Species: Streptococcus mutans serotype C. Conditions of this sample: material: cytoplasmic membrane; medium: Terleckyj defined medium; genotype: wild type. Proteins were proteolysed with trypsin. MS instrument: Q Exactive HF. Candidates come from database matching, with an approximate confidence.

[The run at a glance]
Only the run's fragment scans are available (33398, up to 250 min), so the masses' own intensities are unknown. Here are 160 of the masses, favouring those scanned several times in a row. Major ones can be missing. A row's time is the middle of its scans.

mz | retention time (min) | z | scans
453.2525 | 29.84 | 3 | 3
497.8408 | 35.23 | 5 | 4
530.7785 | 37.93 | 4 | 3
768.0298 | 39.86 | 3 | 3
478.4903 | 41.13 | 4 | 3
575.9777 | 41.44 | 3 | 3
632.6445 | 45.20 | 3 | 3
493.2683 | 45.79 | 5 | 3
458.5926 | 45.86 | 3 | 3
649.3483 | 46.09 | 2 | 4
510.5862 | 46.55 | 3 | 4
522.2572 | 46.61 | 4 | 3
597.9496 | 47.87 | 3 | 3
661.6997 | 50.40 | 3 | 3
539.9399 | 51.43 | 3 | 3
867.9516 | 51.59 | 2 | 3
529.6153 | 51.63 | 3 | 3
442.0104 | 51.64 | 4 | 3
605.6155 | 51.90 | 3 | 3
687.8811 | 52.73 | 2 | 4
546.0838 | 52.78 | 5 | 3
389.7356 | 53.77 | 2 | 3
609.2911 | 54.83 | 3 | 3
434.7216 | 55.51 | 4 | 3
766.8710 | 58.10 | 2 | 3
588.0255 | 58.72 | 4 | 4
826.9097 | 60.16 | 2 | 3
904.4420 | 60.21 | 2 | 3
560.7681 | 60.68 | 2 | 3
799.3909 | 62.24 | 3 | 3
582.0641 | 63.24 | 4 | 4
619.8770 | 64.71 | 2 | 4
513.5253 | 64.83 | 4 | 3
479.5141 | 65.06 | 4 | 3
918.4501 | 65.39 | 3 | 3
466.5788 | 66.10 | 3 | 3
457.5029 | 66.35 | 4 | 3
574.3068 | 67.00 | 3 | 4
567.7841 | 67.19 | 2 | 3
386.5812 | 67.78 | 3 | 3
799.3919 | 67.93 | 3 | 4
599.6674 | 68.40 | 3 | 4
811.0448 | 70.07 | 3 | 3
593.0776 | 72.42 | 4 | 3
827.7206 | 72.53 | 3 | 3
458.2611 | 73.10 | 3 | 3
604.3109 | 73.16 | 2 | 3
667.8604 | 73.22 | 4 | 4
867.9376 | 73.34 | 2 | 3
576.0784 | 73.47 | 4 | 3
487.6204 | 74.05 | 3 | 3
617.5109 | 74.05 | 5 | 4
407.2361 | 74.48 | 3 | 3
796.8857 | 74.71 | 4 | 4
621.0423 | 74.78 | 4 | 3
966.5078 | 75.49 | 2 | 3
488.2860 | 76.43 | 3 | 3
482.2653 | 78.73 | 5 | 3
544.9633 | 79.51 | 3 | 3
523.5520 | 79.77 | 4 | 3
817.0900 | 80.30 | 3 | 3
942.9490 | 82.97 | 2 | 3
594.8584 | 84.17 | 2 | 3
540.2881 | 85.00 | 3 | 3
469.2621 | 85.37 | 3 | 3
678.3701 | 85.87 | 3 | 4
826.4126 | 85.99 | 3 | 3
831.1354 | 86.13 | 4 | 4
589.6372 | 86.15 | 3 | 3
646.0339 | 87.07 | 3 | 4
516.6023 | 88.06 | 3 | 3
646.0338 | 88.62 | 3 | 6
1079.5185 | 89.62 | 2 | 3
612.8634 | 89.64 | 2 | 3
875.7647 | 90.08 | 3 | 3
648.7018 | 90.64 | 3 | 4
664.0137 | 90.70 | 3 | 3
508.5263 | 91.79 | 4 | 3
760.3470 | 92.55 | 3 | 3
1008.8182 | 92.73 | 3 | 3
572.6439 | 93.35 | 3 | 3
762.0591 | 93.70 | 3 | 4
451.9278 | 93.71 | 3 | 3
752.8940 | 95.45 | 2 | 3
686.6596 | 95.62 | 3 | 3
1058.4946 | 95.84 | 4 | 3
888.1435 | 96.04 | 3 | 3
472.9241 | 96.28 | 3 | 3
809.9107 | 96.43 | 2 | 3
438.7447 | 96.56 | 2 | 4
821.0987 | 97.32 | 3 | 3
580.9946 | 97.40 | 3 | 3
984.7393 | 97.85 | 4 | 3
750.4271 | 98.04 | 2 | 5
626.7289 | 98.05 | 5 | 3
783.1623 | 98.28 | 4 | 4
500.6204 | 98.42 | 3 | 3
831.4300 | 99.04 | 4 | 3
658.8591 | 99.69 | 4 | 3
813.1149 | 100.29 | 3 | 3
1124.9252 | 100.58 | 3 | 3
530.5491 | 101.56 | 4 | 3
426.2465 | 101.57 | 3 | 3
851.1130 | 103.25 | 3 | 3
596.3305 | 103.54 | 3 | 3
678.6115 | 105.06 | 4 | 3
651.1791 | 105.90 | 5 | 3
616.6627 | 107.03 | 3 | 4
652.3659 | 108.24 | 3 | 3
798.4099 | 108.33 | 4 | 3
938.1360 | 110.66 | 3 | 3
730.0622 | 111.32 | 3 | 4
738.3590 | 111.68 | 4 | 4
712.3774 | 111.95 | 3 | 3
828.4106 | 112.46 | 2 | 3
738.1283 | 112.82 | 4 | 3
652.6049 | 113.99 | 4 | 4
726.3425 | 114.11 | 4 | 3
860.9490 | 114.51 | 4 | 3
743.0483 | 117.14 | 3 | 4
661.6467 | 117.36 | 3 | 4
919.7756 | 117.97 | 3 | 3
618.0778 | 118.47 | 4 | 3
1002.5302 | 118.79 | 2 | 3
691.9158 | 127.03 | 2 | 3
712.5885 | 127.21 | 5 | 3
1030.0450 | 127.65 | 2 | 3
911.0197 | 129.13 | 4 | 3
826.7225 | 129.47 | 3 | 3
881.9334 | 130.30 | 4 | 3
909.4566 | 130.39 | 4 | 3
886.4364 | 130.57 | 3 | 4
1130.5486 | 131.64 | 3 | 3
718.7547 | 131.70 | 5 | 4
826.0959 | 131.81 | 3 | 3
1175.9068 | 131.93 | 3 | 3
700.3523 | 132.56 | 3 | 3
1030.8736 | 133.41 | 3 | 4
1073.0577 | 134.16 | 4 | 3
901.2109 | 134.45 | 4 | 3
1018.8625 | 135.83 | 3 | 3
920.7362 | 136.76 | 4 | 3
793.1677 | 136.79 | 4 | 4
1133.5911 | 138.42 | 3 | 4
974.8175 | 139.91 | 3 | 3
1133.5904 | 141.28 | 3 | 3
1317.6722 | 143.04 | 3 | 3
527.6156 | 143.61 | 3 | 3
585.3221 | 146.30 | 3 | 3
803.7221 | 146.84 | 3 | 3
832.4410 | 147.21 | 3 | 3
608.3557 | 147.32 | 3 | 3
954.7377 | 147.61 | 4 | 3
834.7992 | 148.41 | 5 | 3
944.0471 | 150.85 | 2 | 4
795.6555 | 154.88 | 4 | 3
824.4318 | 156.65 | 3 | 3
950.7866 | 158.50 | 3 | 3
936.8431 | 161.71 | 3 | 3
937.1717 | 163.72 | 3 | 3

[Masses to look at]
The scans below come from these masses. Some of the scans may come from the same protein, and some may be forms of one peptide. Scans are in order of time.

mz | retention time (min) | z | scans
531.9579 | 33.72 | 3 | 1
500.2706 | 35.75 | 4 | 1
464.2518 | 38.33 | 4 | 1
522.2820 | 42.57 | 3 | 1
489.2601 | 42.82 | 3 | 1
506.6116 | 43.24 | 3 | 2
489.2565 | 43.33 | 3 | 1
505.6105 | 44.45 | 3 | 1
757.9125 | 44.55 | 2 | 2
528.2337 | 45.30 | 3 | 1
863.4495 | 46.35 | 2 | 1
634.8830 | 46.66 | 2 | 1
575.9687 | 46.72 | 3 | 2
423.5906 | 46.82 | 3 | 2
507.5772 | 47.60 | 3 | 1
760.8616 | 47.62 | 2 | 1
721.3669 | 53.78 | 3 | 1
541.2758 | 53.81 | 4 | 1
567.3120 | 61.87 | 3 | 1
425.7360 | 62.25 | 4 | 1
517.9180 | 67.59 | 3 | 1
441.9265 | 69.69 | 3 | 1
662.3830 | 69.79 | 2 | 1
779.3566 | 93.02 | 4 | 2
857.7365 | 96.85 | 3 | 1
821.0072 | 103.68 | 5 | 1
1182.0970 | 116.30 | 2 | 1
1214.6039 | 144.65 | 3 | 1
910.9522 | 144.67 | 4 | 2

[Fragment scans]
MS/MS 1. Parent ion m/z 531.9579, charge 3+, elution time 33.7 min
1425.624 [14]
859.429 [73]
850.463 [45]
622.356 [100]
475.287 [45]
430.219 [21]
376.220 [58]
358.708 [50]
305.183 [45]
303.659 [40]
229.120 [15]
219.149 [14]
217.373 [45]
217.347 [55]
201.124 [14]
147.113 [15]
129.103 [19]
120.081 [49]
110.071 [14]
Top candidate: KREGSSVDIFVASAK 99%
Protein: Serine/threonine-protein kinase StkP (pknB, A0AAX1K050)
Assigned peaks: 120.081 is immonium F | 129.103 is y1-H2O | 147.113 is y1 | 201.124 is y2-NH3 | 229.120 is DI internal | 305.183 is y3 | 376.220 is y4 | 430.219 is b8++ | 475.287 is y5 | 622.356 is y6 | 850.463 is y8 | 859.429 is b8

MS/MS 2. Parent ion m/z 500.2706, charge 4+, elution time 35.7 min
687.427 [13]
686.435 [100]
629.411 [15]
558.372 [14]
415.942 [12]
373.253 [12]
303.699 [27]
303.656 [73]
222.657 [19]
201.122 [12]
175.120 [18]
Top candidate: VGDVQKIEDDNVGAGKVVR 90%
Protein: Serine/threonine-protein kinase StkP (pknB, A0AAX1K050)
Assigned peaks: 175.120 is y1 | 373.253 is y3 | 558.372 is y5 | 629.411 is y6 | 686.435 is y7

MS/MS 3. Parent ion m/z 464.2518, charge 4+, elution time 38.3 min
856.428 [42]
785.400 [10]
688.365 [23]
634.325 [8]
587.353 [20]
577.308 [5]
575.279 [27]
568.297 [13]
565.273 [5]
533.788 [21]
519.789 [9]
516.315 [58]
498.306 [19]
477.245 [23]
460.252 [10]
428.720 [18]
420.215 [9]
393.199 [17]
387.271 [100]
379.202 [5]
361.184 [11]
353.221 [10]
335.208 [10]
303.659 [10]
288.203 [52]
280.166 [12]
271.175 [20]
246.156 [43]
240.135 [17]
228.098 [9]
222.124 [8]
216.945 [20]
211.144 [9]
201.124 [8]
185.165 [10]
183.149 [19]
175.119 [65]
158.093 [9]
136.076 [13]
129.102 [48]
Top candidate: KYIQDHAPLSNAEVIR 99%
Protein: Serine/threonine-protein kinase StkP (pknB, A0AAX1K050)
Assigned peaks: 136.076 is immonium Y | 158.093 is y1-NH3 | 175.119 is y1 | 183.149 is PL-CO internal | 201.124 is LS internal | 211.144 is PL internal | 271.175 is y2-NH3 | 288.203 is y2 | 387.271 is y3 | 393.199 is b6++ | 428.720 is b7++ | 477.245 is b8++ | 498.306 is y4-H2O | 516.315 is y4 | 533.788 is b9++ | 568.297 is b10-H2O++ | 577.308 is b10++ | 587.353 is y5 | 634.325 is b11++ | 785.400 is b6 | 856.428 is b7

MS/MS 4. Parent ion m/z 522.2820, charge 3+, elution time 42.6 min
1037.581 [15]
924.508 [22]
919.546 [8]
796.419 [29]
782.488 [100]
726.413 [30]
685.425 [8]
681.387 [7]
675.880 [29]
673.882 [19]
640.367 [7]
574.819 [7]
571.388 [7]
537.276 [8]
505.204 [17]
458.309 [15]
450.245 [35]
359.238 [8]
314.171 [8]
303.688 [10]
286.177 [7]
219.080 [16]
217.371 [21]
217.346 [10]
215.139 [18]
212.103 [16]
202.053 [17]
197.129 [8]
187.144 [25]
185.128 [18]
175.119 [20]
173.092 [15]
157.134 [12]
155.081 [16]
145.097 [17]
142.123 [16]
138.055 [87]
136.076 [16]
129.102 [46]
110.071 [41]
Top candidate: AM(ox)AELNHPNIVAIR 99%
Protein: Serine/threonine-protein kinase StkP (pknB, A0AAX1K050)
Assigned peaks: 110.071 is immonium H | 155.081 is b2-CH4SO | 175.119 is y1 | 219.080 is b2 | 314.171 is AEL internal | 359.238 is y3 | 458.309 is y4 | 571.388 is y5 | 673.882 is y12++ | 685.425 is y6 | 782.488 is y7 | 919.546 is y8

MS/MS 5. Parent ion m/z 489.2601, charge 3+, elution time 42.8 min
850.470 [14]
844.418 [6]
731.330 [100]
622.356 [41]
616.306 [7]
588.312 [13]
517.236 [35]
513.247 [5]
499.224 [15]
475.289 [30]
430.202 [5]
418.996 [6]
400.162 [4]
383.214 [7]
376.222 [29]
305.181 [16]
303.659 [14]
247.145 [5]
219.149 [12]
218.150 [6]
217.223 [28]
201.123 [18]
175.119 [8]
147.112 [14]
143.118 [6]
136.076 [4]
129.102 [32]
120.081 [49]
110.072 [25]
Relative to scan 1, this peptide measures about 128.09 Da lighter. The peaks in common include scan 1's y1, y3, y4, y5, y6 and y8. Moved by the same mass: scan 1's b8 to 731.330 (b7 here).
Top candidate: REGSSVDIFVASAK 99%
Protein: Serine/threonine-protein kinase StkP (pknB, A0AAX1K050)
Assigned peaks: 120.081 is immonium F | 129.102 is y1-H2O | 147.112 is y1 | 201.123 is y2-NH3 | 218.150 is y2 | 219.149 is FV-CO internal | 247.145 is FV internal | 305.181 is y3 | 376.222 is y4 | 430.202 is b4 | 475.289 is y5 | 499.224 is b5-H2O | 517.236 is b5 | 588.312 is a6 | 616.306 is b6 | 622.356 is y6 | 731.330 is b7 | 844.418 is b8 | 850.470 is y8

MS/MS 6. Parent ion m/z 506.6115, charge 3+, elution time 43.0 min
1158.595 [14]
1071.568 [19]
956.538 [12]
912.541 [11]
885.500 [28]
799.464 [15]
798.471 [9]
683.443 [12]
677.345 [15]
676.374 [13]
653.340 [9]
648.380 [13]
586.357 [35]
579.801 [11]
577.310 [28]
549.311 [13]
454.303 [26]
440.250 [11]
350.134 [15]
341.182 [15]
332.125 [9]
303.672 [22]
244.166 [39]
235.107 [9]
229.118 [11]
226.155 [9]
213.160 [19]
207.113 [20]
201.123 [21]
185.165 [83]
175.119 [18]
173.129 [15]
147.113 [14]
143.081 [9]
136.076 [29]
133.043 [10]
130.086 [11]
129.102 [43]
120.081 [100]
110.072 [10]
Top candidate: LVFSDASDTKPLPK 99%
Protein: Serine/threonine-protein kinase StkP (pknB, A0AAX1K050)
Assigned peaks: 120.081 is immonium F | 129.102 is y1-H2O | 130.086 is y1-NH3 | 147.113 is y1 | 185.165 is a2 | 207.113 is FS-CO internal | 213.160 is b2 | 226.155 is y2-H2O | 235.107 is FS internal | 244.166 is y2 | 332.125 is FSD-H2O internal | 350.134 is FSD internal | 454.303 is y4 | 579.801 is y11++ | 653.340 is y12++ | 683.443 is y6 | 798.471 is y7 | 885.500 is y8 | 956.538 is y9 | 1071.568 is y10 | 1158.595 is y11

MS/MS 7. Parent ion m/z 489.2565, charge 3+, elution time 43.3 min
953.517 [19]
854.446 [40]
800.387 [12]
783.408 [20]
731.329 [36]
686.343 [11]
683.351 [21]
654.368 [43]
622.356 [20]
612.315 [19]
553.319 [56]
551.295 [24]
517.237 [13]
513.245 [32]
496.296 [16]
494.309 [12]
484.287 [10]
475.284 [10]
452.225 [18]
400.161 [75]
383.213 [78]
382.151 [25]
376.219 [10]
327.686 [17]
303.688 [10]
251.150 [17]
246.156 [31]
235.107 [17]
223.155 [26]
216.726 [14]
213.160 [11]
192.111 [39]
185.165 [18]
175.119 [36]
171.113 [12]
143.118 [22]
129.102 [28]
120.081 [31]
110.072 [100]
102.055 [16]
Top candidate: DFHIVAETGIHAR 90%
Protein: Phosphocarrier protein HPr (ptsH, P45596)
Assigned peaks: 102.055 is immonium E | 110.072 is immonium H | 120.081 is immonium F | 143.118 is VA-CO internal | 171.113 is VA internal | 175.119 is y1 | 185.165 is IV-CO internal | 192.111 is y3++ | 213.160 is IV internal | 223.155 is HI-CO internal | 235.107 is a2 | 246.156 is y2 | 251.150 is HI internal | 327.686 is y6++ | 382.151 is b3-H2O | 383.213 is y3 | 400.161 is b3 | 496.296 is y4 | 513.245 is b4 | 553.319 is y5 | 612.315 is b5 | 654.368 is y6 | 683.351 is b6 | 783.408 is y7 | 854.446 is y8 | 953.517 is y9

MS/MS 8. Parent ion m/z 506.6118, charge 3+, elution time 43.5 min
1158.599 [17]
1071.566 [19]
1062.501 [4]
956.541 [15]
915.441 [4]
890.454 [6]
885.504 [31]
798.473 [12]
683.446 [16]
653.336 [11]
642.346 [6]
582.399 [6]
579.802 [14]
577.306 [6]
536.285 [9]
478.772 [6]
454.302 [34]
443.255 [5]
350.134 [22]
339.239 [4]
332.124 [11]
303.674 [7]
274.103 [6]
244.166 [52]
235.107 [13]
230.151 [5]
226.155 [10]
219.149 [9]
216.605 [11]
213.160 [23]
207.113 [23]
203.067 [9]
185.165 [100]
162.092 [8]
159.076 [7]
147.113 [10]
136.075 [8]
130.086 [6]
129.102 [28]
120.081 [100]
Same precursor as scan 6. Shared peaks include that scan's y6, y7, y8, y9, y10, y11, y11++ and y12++.
Top candidate: LVFSDASDTKPLPK 99%
Protein: Serine/threonine-protein kinase StkP (pknB, A0AAX1K050)
Assigned peaks: 120.081 is immonium F | 129.102 is y1-H2O | 130.086 is y1-NH3 | 147.113 is y1 | 159.076 is AS internal | 185.165 is a2 | 203.067 is SD internal | 207.113 is FS-CO internal | 213.160 is b2 | 226.155 is y2-H2O | 230.151 is TK internal | 235.107 is FS internal | 244.166 is y2 | 274.103 is SDA internal | 332.124 is FSD-H2O internal | 339.239 is y3-H2O | 350.134 is FSD internal | 443.255 is y8++ | 454.302 is y4 | 478.772 is y9++ | 536.285 is y10++ | 579.802 is y11++ | 582.399 is y5 | 653.336 is y12++ | 683.446 is y6 | 798.473 is y7 | 885.504 is y8 | 956.541 is y9 | 1071.566 is y10 | 1158.599 is y11

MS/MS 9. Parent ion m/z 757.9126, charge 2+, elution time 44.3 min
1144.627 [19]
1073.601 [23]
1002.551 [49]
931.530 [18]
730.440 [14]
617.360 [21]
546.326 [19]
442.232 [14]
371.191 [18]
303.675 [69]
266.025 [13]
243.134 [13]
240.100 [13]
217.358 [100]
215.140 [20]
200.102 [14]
Top candidate: LEQAAANSLAAQSLK 99%
Protein: Serine/threonine-protein kinase StkP (pknB, A0AAX1K050)
Assigned peaks: 200.102 is QA internal | 215.140 is a2 | 243.134 is b2 | 371.191 is b3 | 442.232 is b4 | 546.326 is y5 | 617.360 is y6 | 730.440 is y7 | 931.530 is y9 | 1002.551 is y10 | 1073.601 is y11 | 1144.627 is y12

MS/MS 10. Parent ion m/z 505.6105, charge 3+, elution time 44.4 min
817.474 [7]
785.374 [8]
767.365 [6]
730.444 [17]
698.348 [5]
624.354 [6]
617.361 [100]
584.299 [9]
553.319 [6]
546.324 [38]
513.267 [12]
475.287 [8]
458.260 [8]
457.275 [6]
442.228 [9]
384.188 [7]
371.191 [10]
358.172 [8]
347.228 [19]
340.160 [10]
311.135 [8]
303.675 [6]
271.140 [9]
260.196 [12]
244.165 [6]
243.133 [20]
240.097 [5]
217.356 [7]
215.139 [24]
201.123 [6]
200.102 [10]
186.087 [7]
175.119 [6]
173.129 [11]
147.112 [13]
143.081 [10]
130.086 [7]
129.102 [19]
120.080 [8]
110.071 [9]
Same neutral mass as scan 9, at another charge and at about the same time. Recurring here: scan 9's b2, b3, b4, y5, y6 and y7.
Top candidate: LEQAAANSLAAQSLK 99%
Protein: Serine/threonine-protein kinase StkP (pknB, A0AAX1K050)
Assigned peaks: 129.102 is y1-H2O | 130.086 is y1-NH3 | 143.081 is AA internal | 147.112 is y1 | 173.129 is SL-CO internal | 186.087 is AN internal | 200.102 is QA internal | 201.123 is SL internal | 215.139 is a2 | 243.133 is b2 | 260.196 is y2 | 271.140 is QAA internal | 347.228 is y3 | 358.172 is AAQS internal | 371.191 is b3 | 442.228 is b4 | 457.275 is y4-H2O | 458.260 is y4-NH3 | 475.287 is y4 | 513.267 is b5 | 546.324 is y5 | 584.299 is b6 | 617.361 is y6 | 698.348 is b7 | 730.444 is y7 | 767.365 is b8-H2O | 785.374 is b8 | 817.474 is y8

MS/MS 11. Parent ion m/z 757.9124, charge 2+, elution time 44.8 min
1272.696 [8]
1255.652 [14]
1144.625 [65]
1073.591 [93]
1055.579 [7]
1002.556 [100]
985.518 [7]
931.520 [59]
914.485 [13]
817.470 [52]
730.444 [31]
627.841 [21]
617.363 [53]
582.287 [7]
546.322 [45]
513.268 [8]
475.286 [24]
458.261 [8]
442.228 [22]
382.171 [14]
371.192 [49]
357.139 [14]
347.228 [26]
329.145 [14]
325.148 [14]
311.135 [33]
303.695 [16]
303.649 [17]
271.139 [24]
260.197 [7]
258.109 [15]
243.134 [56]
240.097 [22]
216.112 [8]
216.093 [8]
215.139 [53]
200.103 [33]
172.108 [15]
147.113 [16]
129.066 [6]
The same precursor as scan 9. Shared peaks include scan 9's b4, y5, y6, y7, y9, y10, y11 and y12.
Top candidate: LEQAAANSLAAQSLK 99%
Protein: Serine/threonine-protein kinase StkP (pknB, A0AAX1K050)
Assigned peaks: 147.113 is y1 | 172.108 is QA-CO internal | 200.103 is QA internal | 215.139 is a2 | 240.097 is EQ-H2O internal | 243.134 is b2 | 258.109 is EQ internal | 260.197 is y2 | 271.139 is QAA internal | 311.135 is EQA-H2O internal | 329.145 is EQA internal | 347.228 is y3 | 371.192 is b3 | 442.228 is b4 | 458.261 is y4-NH3 | 475.286 is y4 | 513.268 is b5 | 546.322 is y5 | 617.363 is y6 | 627.841 is y13-H2O++ | 730.444 is y7 | 817.470 is y8 | 914.485 is y9-NH3 | 931.520 is y9 | 985.518 is y10-NH3 | 1002.556 is y10 | 1055.579 is y11-H2O | 1073.591 is y11 | 1144.625 is y12 | 1272.696 is y13

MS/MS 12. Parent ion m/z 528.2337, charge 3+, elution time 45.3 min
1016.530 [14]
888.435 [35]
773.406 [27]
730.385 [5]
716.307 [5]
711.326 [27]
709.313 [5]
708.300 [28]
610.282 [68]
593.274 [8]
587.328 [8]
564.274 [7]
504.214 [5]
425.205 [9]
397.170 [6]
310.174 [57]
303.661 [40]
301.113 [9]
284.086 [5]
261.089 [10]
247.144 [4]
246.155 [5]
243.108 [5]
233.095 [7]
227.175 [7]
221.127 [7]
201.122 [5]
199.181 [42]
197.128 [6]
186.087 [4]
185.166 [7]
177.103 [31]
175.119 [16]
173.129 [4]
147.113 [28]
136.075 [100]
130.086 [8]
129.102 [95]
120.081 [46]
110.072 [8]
Top candidate: GFKMEDYTGQDYK via the M+1 peak 99%
Protein: Serine/threonine-protein kinase StkP (pknB, A0AAX1K050)
Assigned peaks: 120.081 is immonium F | 129.102 is y1-H2O | 130.086 is y1-NH3 | 136.075 is immonium Y | 147.113 is y1 | 177.103 is a2 | 186.087 is GQ internal | 233.095 is ME-CO internal | 261.089 is ME internal | 301.113 is GQD internal | 310.174 is y2 | 425.205 is y3 | 504.214 is KMED internal | 593.274 is b5 | 610.282 is y5 | 708.300 is b6 | 711.326 is y6

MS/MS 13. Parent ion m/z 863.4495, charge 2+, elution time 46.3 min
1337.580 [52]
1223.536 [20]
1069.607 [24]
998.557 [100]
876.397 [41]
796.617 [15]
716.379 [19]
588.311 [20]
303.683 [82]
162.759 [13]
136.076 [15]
Top candidate: YIQDHAPLSNAEVIR 60%
Protein: Serine/threonine-protein kinase StkP (pknB, A0AAX1K050), if the peptide is right
Assigned peaks: 136.076 is immonium Y | 716.379 is y13-H2O++ | 998.557 is y9 | 1069.607 is y10

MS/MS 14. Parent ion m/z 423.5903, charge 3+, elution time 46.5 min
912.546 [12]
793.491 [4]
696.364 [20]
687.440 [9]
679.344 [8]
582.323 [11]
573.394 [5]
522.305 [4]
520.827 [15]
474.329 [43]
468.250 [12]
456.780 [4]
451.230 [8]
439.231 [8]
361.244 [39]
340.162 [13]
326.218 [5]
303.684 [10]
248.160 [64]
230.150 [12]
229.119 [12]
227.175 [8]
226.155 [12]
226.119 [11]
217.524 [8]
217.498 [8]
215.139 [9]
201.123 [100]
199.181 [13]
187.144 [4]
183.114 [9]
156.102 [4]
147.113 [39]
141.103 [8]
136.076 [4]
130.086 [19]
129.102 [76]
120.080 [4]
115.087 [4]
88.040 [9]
Top candidate: DLKPQNVLLTK 99%
Protein: Serine/threonine-protein kinase StkP (pknB, A0AAX1K050)
Assigned peaks: 88.040 is a1 | 129.102 is y1-H2O | 130.086 is y1-NH3 | 147.113 is y1 | 187.144 is LT-CO internal | 199.181 is LL-CO internal | 201.123 is a2 | 215.139 is LT internal | 226.119 is PQ internal | 226.155 is KP internal | 227.175 is LL internal | 229.119 is b2 | 230.150 is y2-H2O | 248.160 is y2 | 340.162 is PQN internal | 361.244 is y3 | 439.231 is PQNV internal | 456.780 is y8++ | 474.329 is y4 | 520.827 is y9++ | 573.394 is y5 | 582.323 is b5 | 679.344 is b6-NH3 | 687.440 is y6 | 696.364 is b6 | 912.546 is y8

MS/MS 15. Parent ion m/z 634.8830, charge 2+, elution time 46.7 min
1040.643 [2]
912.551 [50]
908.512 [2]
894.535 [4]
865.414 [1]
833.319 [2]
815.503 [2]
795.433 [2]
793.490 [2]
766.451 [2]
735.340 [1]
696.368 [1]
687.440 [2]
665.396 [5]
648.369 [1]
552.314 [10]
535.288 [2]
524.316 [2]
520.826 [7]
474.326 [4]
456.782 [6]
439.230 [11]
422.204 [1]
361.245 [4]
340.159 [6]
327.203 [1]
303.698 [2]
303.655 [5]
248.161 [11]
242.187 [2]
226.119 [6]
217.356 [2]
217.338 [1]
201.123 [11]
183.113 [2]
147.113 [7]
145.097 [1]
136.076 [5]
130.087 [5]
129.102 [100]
The same neutral mass as scan 14, at another charge and at about the same time. Recurring here: scan 14's y1, y2, y3, y4, y6, y8, y8++ and y9++.
Top candidate: DLKPQNVLLTK 99%
Protein: Serine/threonine-protein kinase StkP (pknB, A0AAX1K050)
Assigned peaks: 129.102 is y1-H2O | 130.087 is y1-NH3 | 147.113 is y1 | 201.123 is a2 | 226.119 is PQ internal | 242.187 is LK internal | 248.161 is y2 | 327.203 is NVL internal | 340.159 is PQN internal | 361.245 is y3 | 439.230 is PQNV internal | 456.782 is y8++ | 474.326 is y4 | 520.826 is y9++ | 552.314 is PQNVL internal | 665.396 is PQNVLL internal | 687.440 is y6 | 696.368 is b6 | 795.433 is b7 | 815.503 is y7 | 894.535 is y8-H2O | 908.512 is b8 | 912.551 is y8 | 1040.643 is y9

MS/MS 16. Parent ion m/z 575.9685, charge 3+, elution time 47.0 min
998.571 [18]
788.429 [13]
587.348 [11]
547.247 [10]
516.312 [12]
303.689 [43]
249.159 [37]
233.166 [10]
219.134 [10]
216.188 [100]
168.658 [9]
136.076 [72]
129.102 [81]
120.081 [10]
Top candidate: YIQDHAPLSNAEVIR 90%
Protein: Serine/threonine-protein kinase StkP (pknB, A0AAX1K050)
Assigned peaks: 136.076 is immonium Y | 249.159 is a2 | 516.312 is y4 | 587.348 is y5 | 788.429 is y7 | 998.571 is y9

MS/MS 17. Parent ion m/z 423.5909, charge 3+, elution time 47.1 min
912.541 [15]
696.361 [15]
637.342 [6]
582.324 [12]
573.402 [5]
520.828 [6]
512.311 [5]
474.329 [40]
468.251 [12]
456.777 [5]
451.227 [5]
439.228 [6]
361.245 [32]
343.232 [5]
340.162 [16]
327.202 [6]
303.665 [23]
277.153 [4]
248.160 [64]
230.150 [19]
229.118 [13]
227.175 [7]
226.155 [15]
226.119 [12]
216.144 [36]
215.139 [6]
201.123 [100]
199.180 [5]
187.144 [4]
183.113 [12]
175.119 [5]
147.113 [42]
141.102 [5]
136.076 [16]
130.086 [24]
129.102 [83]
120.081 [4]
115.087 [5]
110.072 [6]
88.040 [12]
The same neutral mass as scan 15, at another charge and at about the same time. The peaks in common include scan 15's b6, y1, y2, y3, y4, y8, y8++ and y9++.
Top candidate: DLKPQNVLLTK 99%
Protein: Serine/threonine-protein kinase StkP (pknB, A0AAX1K050)
Assigned peaks: 88.040 is a1 | 129.102 is y1-H2O | 130.086 is y1-NH3 | 147.113 is y1 | 187.144 is LT-CO internal | 199.180 is LL-CO internal | 201.123 is a2 | 215.139 is LT internal | 226.119 is PQ internal | 226.155 is KP internal | 227.175 is LL internal | 229.118 is b2 | 230.150 is y2-H2O | 248.160 is y2 | 327.202 is NVL internal | 340.162 is PQN internal | 343.232 is y3-H2O | 361.245 is y3 | 439.228 is PQNV internal | 456.777 is y8++ | 474.329 is y4 | 512.311 is y9-NH3++ | 520.828 is y9++ | 573.402 is y5 | 582.324 is b5 | 696.361 is b6 | 912.541 is y8

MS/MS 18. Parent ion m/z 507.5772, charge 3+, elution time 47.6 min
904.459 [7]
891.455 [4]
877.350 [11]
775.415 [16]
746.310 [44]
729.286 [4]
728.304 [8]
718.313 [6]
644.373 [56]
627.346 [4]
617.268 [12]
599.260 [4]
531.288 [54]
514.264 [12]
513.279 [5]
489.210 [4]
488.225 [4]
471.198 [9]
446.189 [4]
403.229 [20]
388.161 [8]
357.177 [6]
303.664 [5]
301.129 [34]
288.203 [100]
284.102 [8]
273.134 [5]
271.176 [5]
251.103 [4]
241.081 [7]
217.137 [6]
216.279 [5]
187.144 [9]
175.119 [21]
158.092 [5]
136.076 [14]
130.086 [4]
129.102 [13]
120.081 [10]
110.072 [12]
Top candidate: YHSTQEMLQDLR 99%
Protein: Serine/threonine-protein kinase StkP (pknB, A0AAX1K050)
Assigned peaks: 110.072 is immonium H | 136.076 is immonium Y | 158.092 is y1-NH3 | 175.119 is y1 | 271.176 is y2-NH3 | 273.134 is a2 | 288.203 is y2 | 301.129 is b2 | 357.177 is LQD internal | 388.161 is b3 | 403.229 is y3 | 446.189 is STQE internal | 471.198 is b4-H2O | 489.210 is b4 | 513.279 is y4-H2O | 514.264 is y4-NH3 | 531.288 is y4 | 599.260 is b5-H2O | 617.268 is b5 | 627.346 is y5-NH3 | 644.373 is y5 | 718.313 is a6 | 728.304 is b6-H2O | 729.286 is b6-NH3 | 746.310 is b6 | 775.415 is y6 | 877.350 is b7 | 904.459 is y7

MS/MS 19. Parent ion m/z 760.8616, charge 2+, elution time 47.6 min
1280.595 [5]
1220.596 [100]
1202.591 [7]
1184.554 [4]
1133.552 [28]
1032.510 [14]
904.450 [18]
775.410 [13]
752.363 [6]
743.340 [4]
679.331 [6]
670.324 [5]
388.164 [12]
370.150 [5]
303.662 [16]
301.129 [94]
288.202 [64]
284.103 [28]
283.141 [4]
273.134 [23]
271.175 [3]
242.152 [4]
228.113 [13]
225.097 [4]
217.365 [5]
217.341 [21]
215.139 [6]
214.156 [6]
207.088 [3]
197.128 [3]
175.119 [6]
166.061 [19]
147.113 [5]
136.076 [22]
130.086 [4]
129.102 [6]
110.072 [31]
The same neutral mass as scan 18, in a different charge state and at about the same time. Recurring here: scan 18's b2, b3, y1, y2, y6 and y7.
Top candidate: YHSTQEMLQDLR 99%
Protein: Serine/threonine-protein kinase StkP (pknB, A0AAX1K050)
Assigned peaks: 110.072 is immonium H | 136.076 is immonium Y | 175.119 is y1 | 207.088 is HS-H2O internal | 214.156 is LQ-CO internal | 225.097 is HS internal | 242.152 is LQ internal | 271.175 is y2-NH3 | 273.134 is a2 | 288.202 is y2 | 301.129 is b2 | 370.150 is b3-H2O | 388.164 is b3 | 670.324 is y11-H2O++ | 679.331 is y11++ | 775.410 is y6 | 904.450 is y7 | 1032.510 is y8 | 1133.552 is y9 | 1202.591 is y10-H2O | 1220.596 is y10

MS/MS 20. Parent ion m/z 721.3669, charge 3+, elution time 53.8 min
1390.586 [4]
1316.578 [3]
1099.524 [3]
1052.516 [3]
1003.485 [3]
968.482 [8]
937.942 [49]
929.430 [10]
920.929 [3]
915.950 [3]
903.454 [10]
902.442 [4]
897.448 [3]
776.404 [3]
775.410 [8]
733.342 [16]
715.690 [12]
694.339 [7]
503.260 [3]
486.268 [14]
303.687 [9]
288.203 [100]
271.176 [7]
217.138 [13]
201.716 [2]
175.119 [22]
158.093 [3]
Compared with scan 18, the neutral mass is about 641.37 Da heavier. Recurring here: scan 18's y1, y2 and y6.
Top candidate: RLTDRYHSTQEMLQDLR 90%
Protein: Serine/threonine-protein kinase StkP (pknB, A0AAX1K050)
Assigned peaks: 158.093 is y1-NH3 | 175.119 is y1 | 271.176 is y2-NH3 | 288.203 is y2 | 486.268 is b4 | 694.339 is b11++ | 715.690 is precursor-NH3+++ | 775.410 is y6 | 929.430 is b15-NH3++ | 937.942 is b15++ | 1003.485 is y16++

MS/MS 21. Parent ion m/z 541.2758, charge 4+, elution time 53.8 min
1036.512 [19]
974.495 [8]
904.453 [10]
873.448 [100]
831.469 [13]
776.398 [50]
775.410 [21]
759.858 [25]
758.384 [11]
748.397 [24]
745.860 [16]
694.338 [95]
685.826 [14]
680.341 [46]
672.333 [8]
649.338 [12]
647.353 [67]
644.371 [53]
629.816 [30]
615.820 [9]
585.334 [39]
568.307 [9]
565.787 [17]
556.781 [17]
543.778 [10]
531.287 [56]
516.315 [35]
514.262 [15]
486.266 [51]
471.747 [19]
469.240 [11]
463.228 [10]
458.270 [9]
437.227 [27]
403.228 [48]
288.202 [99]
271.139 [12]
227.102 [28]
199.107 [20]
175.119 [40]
The same neutral mass as scan 20, at another charge and at about the same time. Shared peaks include that scan's b4, b11++, y1, y2 and y6.
Top candidate: RLTDRYHSTQEMLQDLR 99%
Protein: Serine/threonine-protein kinase StkP (pknB, A0AAX1K050)
Assigned peaks: 175.119 is y1 | 288.202 is y2 | 403.228 is y3 | 458.270 is a4 | 463.228 is b11+++ | 469.240 is b4-NH3 | 471.747 is b7++ | 486.266 is b4 | 514.262 is y4-NH3 | 531.287 is y4 | 556.781 is b9-H2O++ | 565.787 is b9++ | 629.816 is b10++ | 644.371 is y5 | 685.826 is b11-NH3++ | 694.338 is b11++ | 758.384 is y6-NH3 | 759.858 is b12++ | 775.410 is y6 | 904.453 is y7
Apparently also in the isolation window: SKGNVVYPEMLVER, charge 3, m/z 540.95; its peaks: 516.315 is y4 | 585.334 is b6 | 647.353 is y5 | 748.397 is b7 | 776.398 is y6 | 873.448 is y7 | 974.495 is b9 | 1036.512 is y8

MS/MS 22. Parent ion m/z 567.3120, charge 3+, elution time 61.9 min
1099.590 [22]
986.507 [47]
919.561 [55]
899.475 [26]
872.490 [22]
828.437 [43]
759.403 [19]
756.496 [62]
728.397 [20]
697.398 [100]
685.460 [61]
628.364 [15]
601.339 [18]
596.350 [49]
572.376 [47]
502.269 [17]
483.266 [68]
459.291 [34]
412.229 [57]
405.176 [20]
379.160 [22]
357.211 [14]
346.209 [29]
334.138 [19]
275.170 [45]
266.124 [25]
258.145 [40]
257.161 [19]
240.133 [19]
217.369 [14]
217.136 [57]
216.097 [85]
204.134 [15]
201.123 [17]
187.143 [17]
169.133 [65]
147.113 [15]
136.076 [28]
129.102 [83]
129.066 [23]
Top candidate: IMKEVLSAMTLAHQK 99%
Protein: Serine/threonine-protein kinase StkP (pknB, A0AAX1K050)
Assigned peaks: 129.102 is y1-H2O | 147.113 is y1 | 201.123 is LS internal | 217.136 is a2 | 257.161 is y2-H2O | 258.145 is y2-NH3 | 266.124 is HQ internal | 275.170 is y2 | 357.211 is KEV internal | 412.229 is y3 | 483.266 is y4 | 502.269 is b4 | 596.350 is y5 | 601.339 is b5 | 697.398 is y6 | 728.397 is y13++ | 828.437 is y7 | 872.490 is b8 | 899.475 is y8 | 986.507 is y9 | 1099.590 is y10

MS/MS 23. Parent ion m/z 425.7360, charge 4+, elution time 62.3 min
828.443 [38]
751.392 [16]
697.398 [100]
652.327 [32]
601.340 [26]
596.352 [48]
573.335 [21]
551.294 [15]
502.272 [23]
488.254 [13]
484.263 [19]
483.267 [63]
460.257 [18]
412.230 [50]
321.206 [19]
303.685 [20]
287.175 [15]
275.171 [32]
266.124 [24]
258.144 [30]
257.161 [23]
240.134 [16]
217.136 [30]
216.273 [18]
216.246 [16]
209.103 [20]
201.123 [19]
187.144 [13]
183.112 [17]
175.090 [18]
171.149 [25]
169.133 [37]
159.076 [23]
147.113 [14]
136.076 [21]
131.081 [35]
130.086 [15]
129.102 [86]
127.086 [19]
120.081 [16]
Same neutral mass as scan 22, at another charge and at about the same time. Recurring here: scan 22's b5, y1, y2, y3, y4, y5, y6 and y7.
Top candidate: IMKEVLSAMTLAHQK 99%
Protein: Serine/threonine-protein kinase StkP (pknB, A0AAX1K050)
Assigned peaks: 129.102 is y1-H2O | 130.086 is y1-NH3 | 131.081 is SA-CO internal | 147.113 is y1 | 159.076 is SA internal | 183.112 is LS-H2O internal | 201.123 is LS internal | 209.103 is AH internal | 217.136 is a2 | 257.161 is y2-H2O | 258.144 is y2-NH3 | 266.124 is HQ internal | 275.171 is y2 | 412.230 is y3 | 483.267 is y4 | 484.263 is b4-H2O | 488.254 is MKEV internal | 502.272 is b4 | 596.352 is y5 | 601.340 is b5 | 697.398 is y6 | 828.443 is y7

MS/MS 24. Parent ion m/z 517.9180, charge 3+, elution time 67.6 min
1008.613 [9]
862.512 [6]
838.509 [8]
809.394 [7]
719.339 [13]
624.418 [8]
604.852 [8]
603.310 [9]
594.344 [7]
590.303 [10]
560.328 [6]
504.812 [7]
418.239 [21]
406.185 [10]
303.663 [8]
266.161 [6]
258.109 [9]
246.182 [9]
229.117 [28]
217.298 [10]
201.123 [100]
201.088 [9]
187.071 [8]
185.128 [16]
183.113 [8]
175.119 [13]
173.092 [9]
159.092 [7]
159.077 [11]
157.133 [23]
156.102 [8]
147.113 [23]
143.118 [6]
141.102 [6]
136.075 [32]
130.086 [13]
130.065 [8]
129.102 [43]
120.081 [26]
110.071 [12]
Top candidate: DAIDNLTNNYGVSR 90%
Protein: Serine/threonine-protein kinase StkP (pknB, A0AAX1K050)
Assigned peaks: 136.075 is immonium Y | 159.077 is a2 | 175.119 is y1 | 187.071 is b2 | 418.239 is y4 | 809.394 is y7

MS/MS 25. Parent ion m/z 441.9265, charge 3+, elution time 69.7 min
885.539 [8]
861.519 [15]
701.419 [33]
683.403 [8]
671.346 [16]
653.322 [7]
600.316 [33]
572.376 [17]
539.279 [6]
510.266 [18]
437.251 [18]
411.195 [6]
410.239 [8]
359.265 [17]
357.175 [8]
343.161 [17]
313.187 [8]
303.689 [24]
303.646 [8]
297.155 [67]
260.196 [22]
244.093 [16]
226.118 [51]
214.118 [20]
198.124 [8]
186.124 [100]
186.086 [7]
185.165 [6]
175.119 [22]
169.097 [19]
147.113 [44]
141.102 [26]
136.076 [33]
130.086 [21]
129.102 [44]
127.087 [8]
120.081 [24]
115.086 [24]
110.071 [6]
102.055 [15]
Top candidate: NVPQALENVVIK 99%
Protein: Serine/threonine-protein kinase StkP (pknB, A0AAX1K050)
Assigned peaks: 102.055 is immonium E | 129.102 is y1-H2O | 130.086 is y1-NH3 | 147.113 is y1 | 186.124 is a2 | 214.118 is b2 | 260.196 is y2 | 297.155 is PQA internal | 313.187 is QAL internal | 343.161 is ENV internal | 357.175 is LEN internal | 359.265 is y3 | 410.239 is PQAL internal | 510.266 is b5 | 539.279 is PQALE internal | 572.376 is y5 | 653.322 is PQALEN internal | 683.403 is y6-H2O | 701.419 is y6 | 885.539 is y8

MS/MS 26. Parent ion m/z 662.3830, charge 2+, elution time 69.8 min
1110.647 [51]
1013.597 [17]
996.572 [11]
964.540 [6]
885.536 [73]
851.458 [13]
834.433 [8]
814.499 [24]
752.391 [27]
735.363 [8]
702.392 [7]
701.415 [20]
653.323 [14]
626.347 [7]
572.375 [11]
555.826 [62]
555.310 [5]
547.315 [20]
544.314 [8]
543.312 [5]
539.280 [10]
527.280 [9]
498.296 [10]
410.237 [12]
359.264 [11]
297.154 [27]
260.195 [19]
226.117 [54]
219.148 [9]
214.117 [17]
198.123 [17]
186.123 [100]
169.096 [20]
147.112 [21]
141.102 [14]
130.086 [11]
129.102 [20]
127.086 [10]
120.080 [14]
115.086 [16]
The same neutral mass as scan 25, at another charge and at about the same time. Recurring here: scan 25's b2, y1, y2, y3, y5, y6 and y8.
Top candidate: NVPQALENVVIK 99%
Protein: Serine/threonine-protein kinase StkP (pknB, A0AAX1K050)
Assigned peaks: 129.102 is y1-H2O | 130.086 is y1-NH3 | 147.112 is y1 | 186.123 is a2 | 198.123 is PQ-CO internal | 214.117 is b2 | 226.117 is PQ internal | 260.195 is y2 | 297.154 is PQA internal | 359.264 is y3 | 410.237 is PQAL internal | 498.296 is y9-H2O++ | 539.280 is PQALE internal | 547.315 is y10-NH3++ | 555.826 is y10++ | 572.375 is y5 | 653.323 is PQALEN internal | 701.415 is y6 | 735.363 is b7-NH3 | 752.391 is b7 | 814.499 is y7 | 885.536 is y8 | 996.572 is y9-NH3 | 1013.597 is y9 | 1110.647 is y10

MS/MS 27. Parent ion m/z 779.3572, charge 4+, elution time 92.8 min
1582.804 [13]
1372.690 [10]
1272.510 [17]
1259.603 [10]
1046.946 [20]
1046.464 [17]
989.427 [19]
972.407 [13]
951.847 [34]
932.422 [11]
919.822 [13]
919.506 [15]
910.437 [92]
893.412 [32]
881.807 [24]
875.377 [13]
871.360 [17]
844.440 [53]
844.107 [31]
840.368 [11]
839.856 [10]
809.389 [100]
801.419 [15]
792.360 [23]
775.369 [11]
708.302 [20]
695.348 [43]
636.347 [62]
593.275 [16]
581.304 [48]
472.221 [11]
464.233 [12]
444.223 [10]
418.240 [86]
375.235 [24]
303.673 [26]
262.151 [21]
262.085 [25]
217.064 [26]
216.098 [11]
Top candidate: GFKMEDYTGQDYKDAIDNLTNNYGVSR 99%
Protein: Serine/threonine-protein kinase StkP (pknB, A0AAX1K050)
Assigned peaks: 216.098 is TN internal | 262.151 is y2 | 418.240 is y4 | 464.233 is b4 | 581.304 is y5 | 593.275 is b5 | 695.348 is y6 | 708.302 is b6 | 792.360 is y7-NH3 | 809.389 is y7 | 839.856 is b14++ | 871.360 is b7 | 875.377 is b15++ | 893.412 is y8-NH3 | 910.437 is y8 | 972.407 is b8 | 989.427 is b17++ | 1046.464 is b18++ | 1272.510 is b11

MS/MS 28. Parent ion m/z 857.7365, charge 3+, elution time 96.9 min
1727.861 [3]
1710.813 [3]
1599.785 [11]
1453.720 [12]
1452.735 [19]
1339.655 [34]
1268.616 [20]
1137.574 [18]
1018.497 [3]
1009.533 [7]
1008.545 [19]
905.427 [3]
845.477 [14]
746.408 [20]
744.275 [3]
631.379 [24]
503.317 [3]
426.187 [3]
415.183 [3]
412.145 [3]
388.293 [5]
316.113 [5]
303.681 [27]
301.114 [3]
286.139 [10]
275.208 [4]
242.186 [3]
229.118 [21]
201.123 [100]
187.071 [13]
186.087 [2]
Top candidate: DIGEEDGQQFLAMEYVDGADLKK 99%
Protein: Serine/threonine-protein kinase StkP (pknB, A0AAX1K050)
Assigned peaks: 186.087 is GQ internal | 187.071 is GE internal | 201.123 is a2 | 229.118 is b2 | 242.186 is LK internal | 275.208 is y2 | 286.139 is b3 | 301.114 is DGQ internal | 316.113 is GEE internal | 388.293 is y3 | 415.183 is b4 | 503.317 is y4 | 631.379 is y6 | 746.408 is y7 | 845.477 is y8 | 1008.545 is y9 | 1137.574 is y10 | 1268.616 is y11 | 1339.655 is y12 | 1452.735 is y13 | 1599.785 is y14 | 1710.813 is y15-NH3 | 1727.861 is y15

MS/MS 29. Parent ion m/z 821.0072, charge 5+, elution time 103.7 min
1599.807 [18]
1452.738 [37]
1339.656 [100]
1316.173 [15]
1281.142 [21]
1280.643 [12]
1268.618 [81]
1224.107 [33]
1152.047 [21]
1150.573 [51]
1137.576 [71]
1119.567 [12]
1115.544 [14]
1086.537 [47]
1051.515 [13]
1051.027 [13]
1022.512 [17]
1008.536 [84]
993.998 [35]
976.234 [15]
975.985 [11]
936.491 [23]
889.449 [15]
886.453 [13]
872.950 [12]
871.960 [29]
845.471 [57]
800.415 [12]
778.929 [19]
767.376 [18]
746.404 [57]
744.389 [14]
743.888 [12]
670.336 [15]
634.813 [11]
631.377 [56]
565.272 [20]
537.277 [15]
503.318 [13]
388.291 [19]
Relative to scan 28, this peptide measures about 1529.81 Da heavier. Shared peaks include scan 28's y7, y8, y9, y10, y11, y12, y13 and y14.
Top candidate: AMAELNHPNIVAIRDIGEEDGQQFLAMEYVDGADLKK 90%
Protein: Serine/threonine-protein kinase StkP (pknB, A0AAX1K050)
Assigned peaks: 388.291 is y3 | 503.318 is y4 | 631.377 is y6 | 634.813 is y11++ | 670.336 is y12++ | 746.404 is y7 | 800.415 is y14++ | 845.471 is y8 | 1008.536 is y9 | 1119.567 is y10-H2O | 1137.576 is y10 | 1268.618 is y11 | 1339.656 is y12 | 1452.738 is y13 | 1599.807 is y14

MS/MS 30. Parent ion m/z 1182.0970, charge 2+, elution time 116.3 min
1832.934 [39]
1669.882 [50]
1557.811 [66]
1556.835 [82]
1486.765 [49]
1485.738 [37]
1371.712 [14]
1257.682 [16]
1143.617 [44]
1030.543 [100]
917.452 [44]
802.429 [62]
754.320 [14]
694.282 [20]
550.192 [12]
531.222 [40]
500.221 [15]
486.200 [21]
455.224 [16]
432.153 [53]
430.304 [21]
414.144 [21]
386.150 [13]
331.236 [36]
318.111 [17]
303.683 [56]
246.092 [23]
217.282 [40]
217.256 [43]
Top candidate: GGMADVYLANDLILDNEEVAIK 99%
Protein: Serine/threonine-protein kinase StkP (pknB, A0AAX1K050)
Assigned peaks: 246.092 is b3 | 318.111 is MAD internal | 331.236 is y3 | 414.144 is b5-H2O | 430.304 is y4 | 432.153 is b5 | 531.222 is b6 | 694.282 is b7 | 802.429 is y7 | 917.452 is y8 | 1030.543 is y9 | 1143.617 is y10 | 1371.712 is y12 | 1556.835 is y14 | 1669.882 is y15 | 1832.934 is y16

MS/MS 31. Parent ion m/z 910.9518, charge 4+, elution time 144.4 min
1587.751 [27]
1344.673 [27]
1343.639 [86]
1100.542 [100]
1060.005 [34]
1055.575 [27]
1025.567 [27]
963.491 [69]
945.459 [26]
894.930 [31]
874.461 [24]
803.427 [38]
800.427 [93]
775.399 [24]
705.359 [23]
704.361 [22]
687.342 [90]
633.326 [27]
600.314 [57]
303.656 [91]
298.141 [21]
Top candidate: VTDFGIAVAFAETSLTQTNSMLGSVHYLSPEQAR 90%
Protein: Serine/threonine-protein kinase StkP (pknB, A0AAX1K050)
Assigned peaks: 298.141 is b3-H2O | 600.314 is y5 | 633.326 is b6 | 687.342 is y6 | 704.361 is b7 | 800.427 is y7 | 803.427 is b8 | 874.461 is b9 | 894.930 is y16++ | 945.459 is y17++ | 963.491 is y8 | 1060.005 is y19++ | 1100.542 is y9

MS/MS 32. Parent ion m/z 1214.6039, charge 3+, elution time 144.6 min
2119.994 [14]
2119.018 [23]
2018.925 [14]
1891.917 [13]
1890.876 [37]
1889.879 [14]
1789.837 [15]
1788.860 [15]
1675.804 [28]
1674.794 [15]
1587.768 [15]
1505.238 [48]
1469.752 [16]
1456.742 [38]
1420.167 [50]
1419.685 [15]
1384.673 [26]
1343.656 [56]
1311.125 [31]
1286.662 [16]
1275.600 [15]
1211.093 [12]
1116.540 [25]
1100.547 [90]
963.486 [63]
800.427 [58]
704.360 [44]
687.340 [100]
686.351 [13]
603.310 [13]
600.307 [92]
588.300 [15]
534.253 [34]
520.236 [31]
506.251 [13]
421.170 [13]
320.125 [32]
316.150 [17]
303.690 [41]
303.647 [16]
Relative to scan 31, the neutral mass is about 1.01 Da heavier. The peaks in common include scan 31's b7, y5, y6, y7, y8 and y9.
Top candidate: VTDFGIAVAFAETSLTQTN(deam)SMLGSVHYLSPEQAR 55% / VTDFGIAVAFAETSLTQ(deam)TNSMLGSVHYLSPEQAR 25%
Protein: Serine/threonine-protein kinase StkP (pknB, A0AAX1K050)
Assigned peaks, assuming the first: 316.150 is b3 | 320.125 is DFG internal | 421.170 is TDFG internal | 520.236 is b5 | 600.307 is y5 | 686.351 is b7-H2O | 687.340 is y6 | 704.360 is b7 | 800.427 is y7 | 963.486 is y8 | 1100.547 is y9 | 1211.093 is y22++ | 1275.600 is y23++ | 1286.662 is y11 | 1311.125 is y24++ | 1343.656 is y12 | 1384.673 is y25++ | 1420.167 is y26++ | 1456.742 is y13 | 1505.238 is y28++ | 1587.768 is y14 | 1674.794 is y15 | 1675.804 is y15 isotope | 1789.837 is y16 | 1890.876 is y17 | 2018.925 is y18 | 2119.994 is y19

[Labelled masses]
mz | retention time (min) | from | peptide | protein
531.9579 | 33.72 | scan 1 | KREGSSVDIFVASAK | pknB
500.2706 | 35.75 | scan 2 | VGDVQKIEDDNVGAGKVVR | pknB
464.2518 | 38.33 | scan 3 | KYIQDHAPLSNAEVIR | pknB
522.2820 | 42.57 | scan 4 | AM(ox)AELNHPNIVAIR | pknB
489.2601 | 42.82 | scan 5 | REGSSVDIFVASAK | pknB
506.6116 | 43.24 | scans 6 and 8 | LVFSDASDTKPLPK | pknB
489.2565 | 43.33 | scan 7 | DFHIVAETGIHAR | ptsH
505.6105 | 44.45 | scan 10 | LEQAAANSLAAQSLK | pknB
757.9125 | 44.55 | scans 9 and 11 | LEQAAANSLAAQSLK | pknB
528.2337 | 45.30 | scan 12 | GFKMEDYTGQDYK via the M+1 peak | pknB
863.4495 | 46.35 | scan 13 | YIQDHAPLSNAEVIR (uncertain) | pknB, if the peptide is right
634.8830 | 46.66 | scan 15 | DLKPQNVLLTK | pknB
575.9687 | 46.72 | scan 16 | YIQDHAPLSNAEVIR | pknB
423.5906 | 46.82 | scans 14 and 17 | DLKPQNVLLTK | pknB
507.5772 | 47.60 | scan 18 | YHSTQEMLQDLR | pknB
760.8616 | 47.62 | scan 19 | YHSTQEMLQDLR | pknB
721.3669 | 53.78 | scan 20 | RLTDRYHSTQEMLQDLR | pknB
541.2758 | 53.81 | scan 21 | RLTDRYHSTQEMLQDLR | pknB
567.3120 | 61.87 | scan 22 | IMKEVLSAMTLAHQK | pknB
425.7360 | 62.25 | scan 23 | IMKEVLSAMTLAHQK | pknB
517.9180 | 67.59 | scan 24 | DAIDNLTNNYGVSR | pknB
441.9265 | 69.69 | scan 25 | NVPQALENVVIK | pknB
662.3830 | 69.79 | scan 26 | NVPQALENVVIK | pknB
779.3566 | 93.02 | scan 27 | GFKMEDYTGQDYKDAIDNLTNNYGVSR | pknB
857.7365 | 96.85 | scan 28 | DIGEEDGQQFLAMEYVDGADLKK | pknB
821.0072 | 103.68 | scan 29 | AMAELNHPNIVAIRDIGEEDGQQFLAMEYVDGADLKK | pknB
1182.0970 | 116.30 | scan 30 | GGMADVYLANDLILDNEEVAIK | pknB
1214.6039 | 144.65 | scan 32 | VTDFGIAVAFAETSLTQTN(deam)SMLGSVHYLSPEQAR (site uncertain) | pknB
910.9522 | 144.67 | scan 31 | VTDFGIAVAFAETSLTQTNSMLGSVHYLSPEQAR | pknB

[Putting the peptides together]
- Scans 1, 2, 3, 4, 5, 6, 8, 9, 10, 11, 12, 14, 15, 16, 17, 18, 19, 20, 21, 22, 23, 24, 25, 26, 27, 28, 29, 30, 31 and 32: 20 peptides of Serine/threonine-protein kinase StkP (pknB, A0AAX1K050). These scans cover residues 21-42, 64-130, 136-146, 152-185, 238-249, 254-270, 283-311, 394-412 and 421-462 of its 616 residues. Scan 13 may belong here too.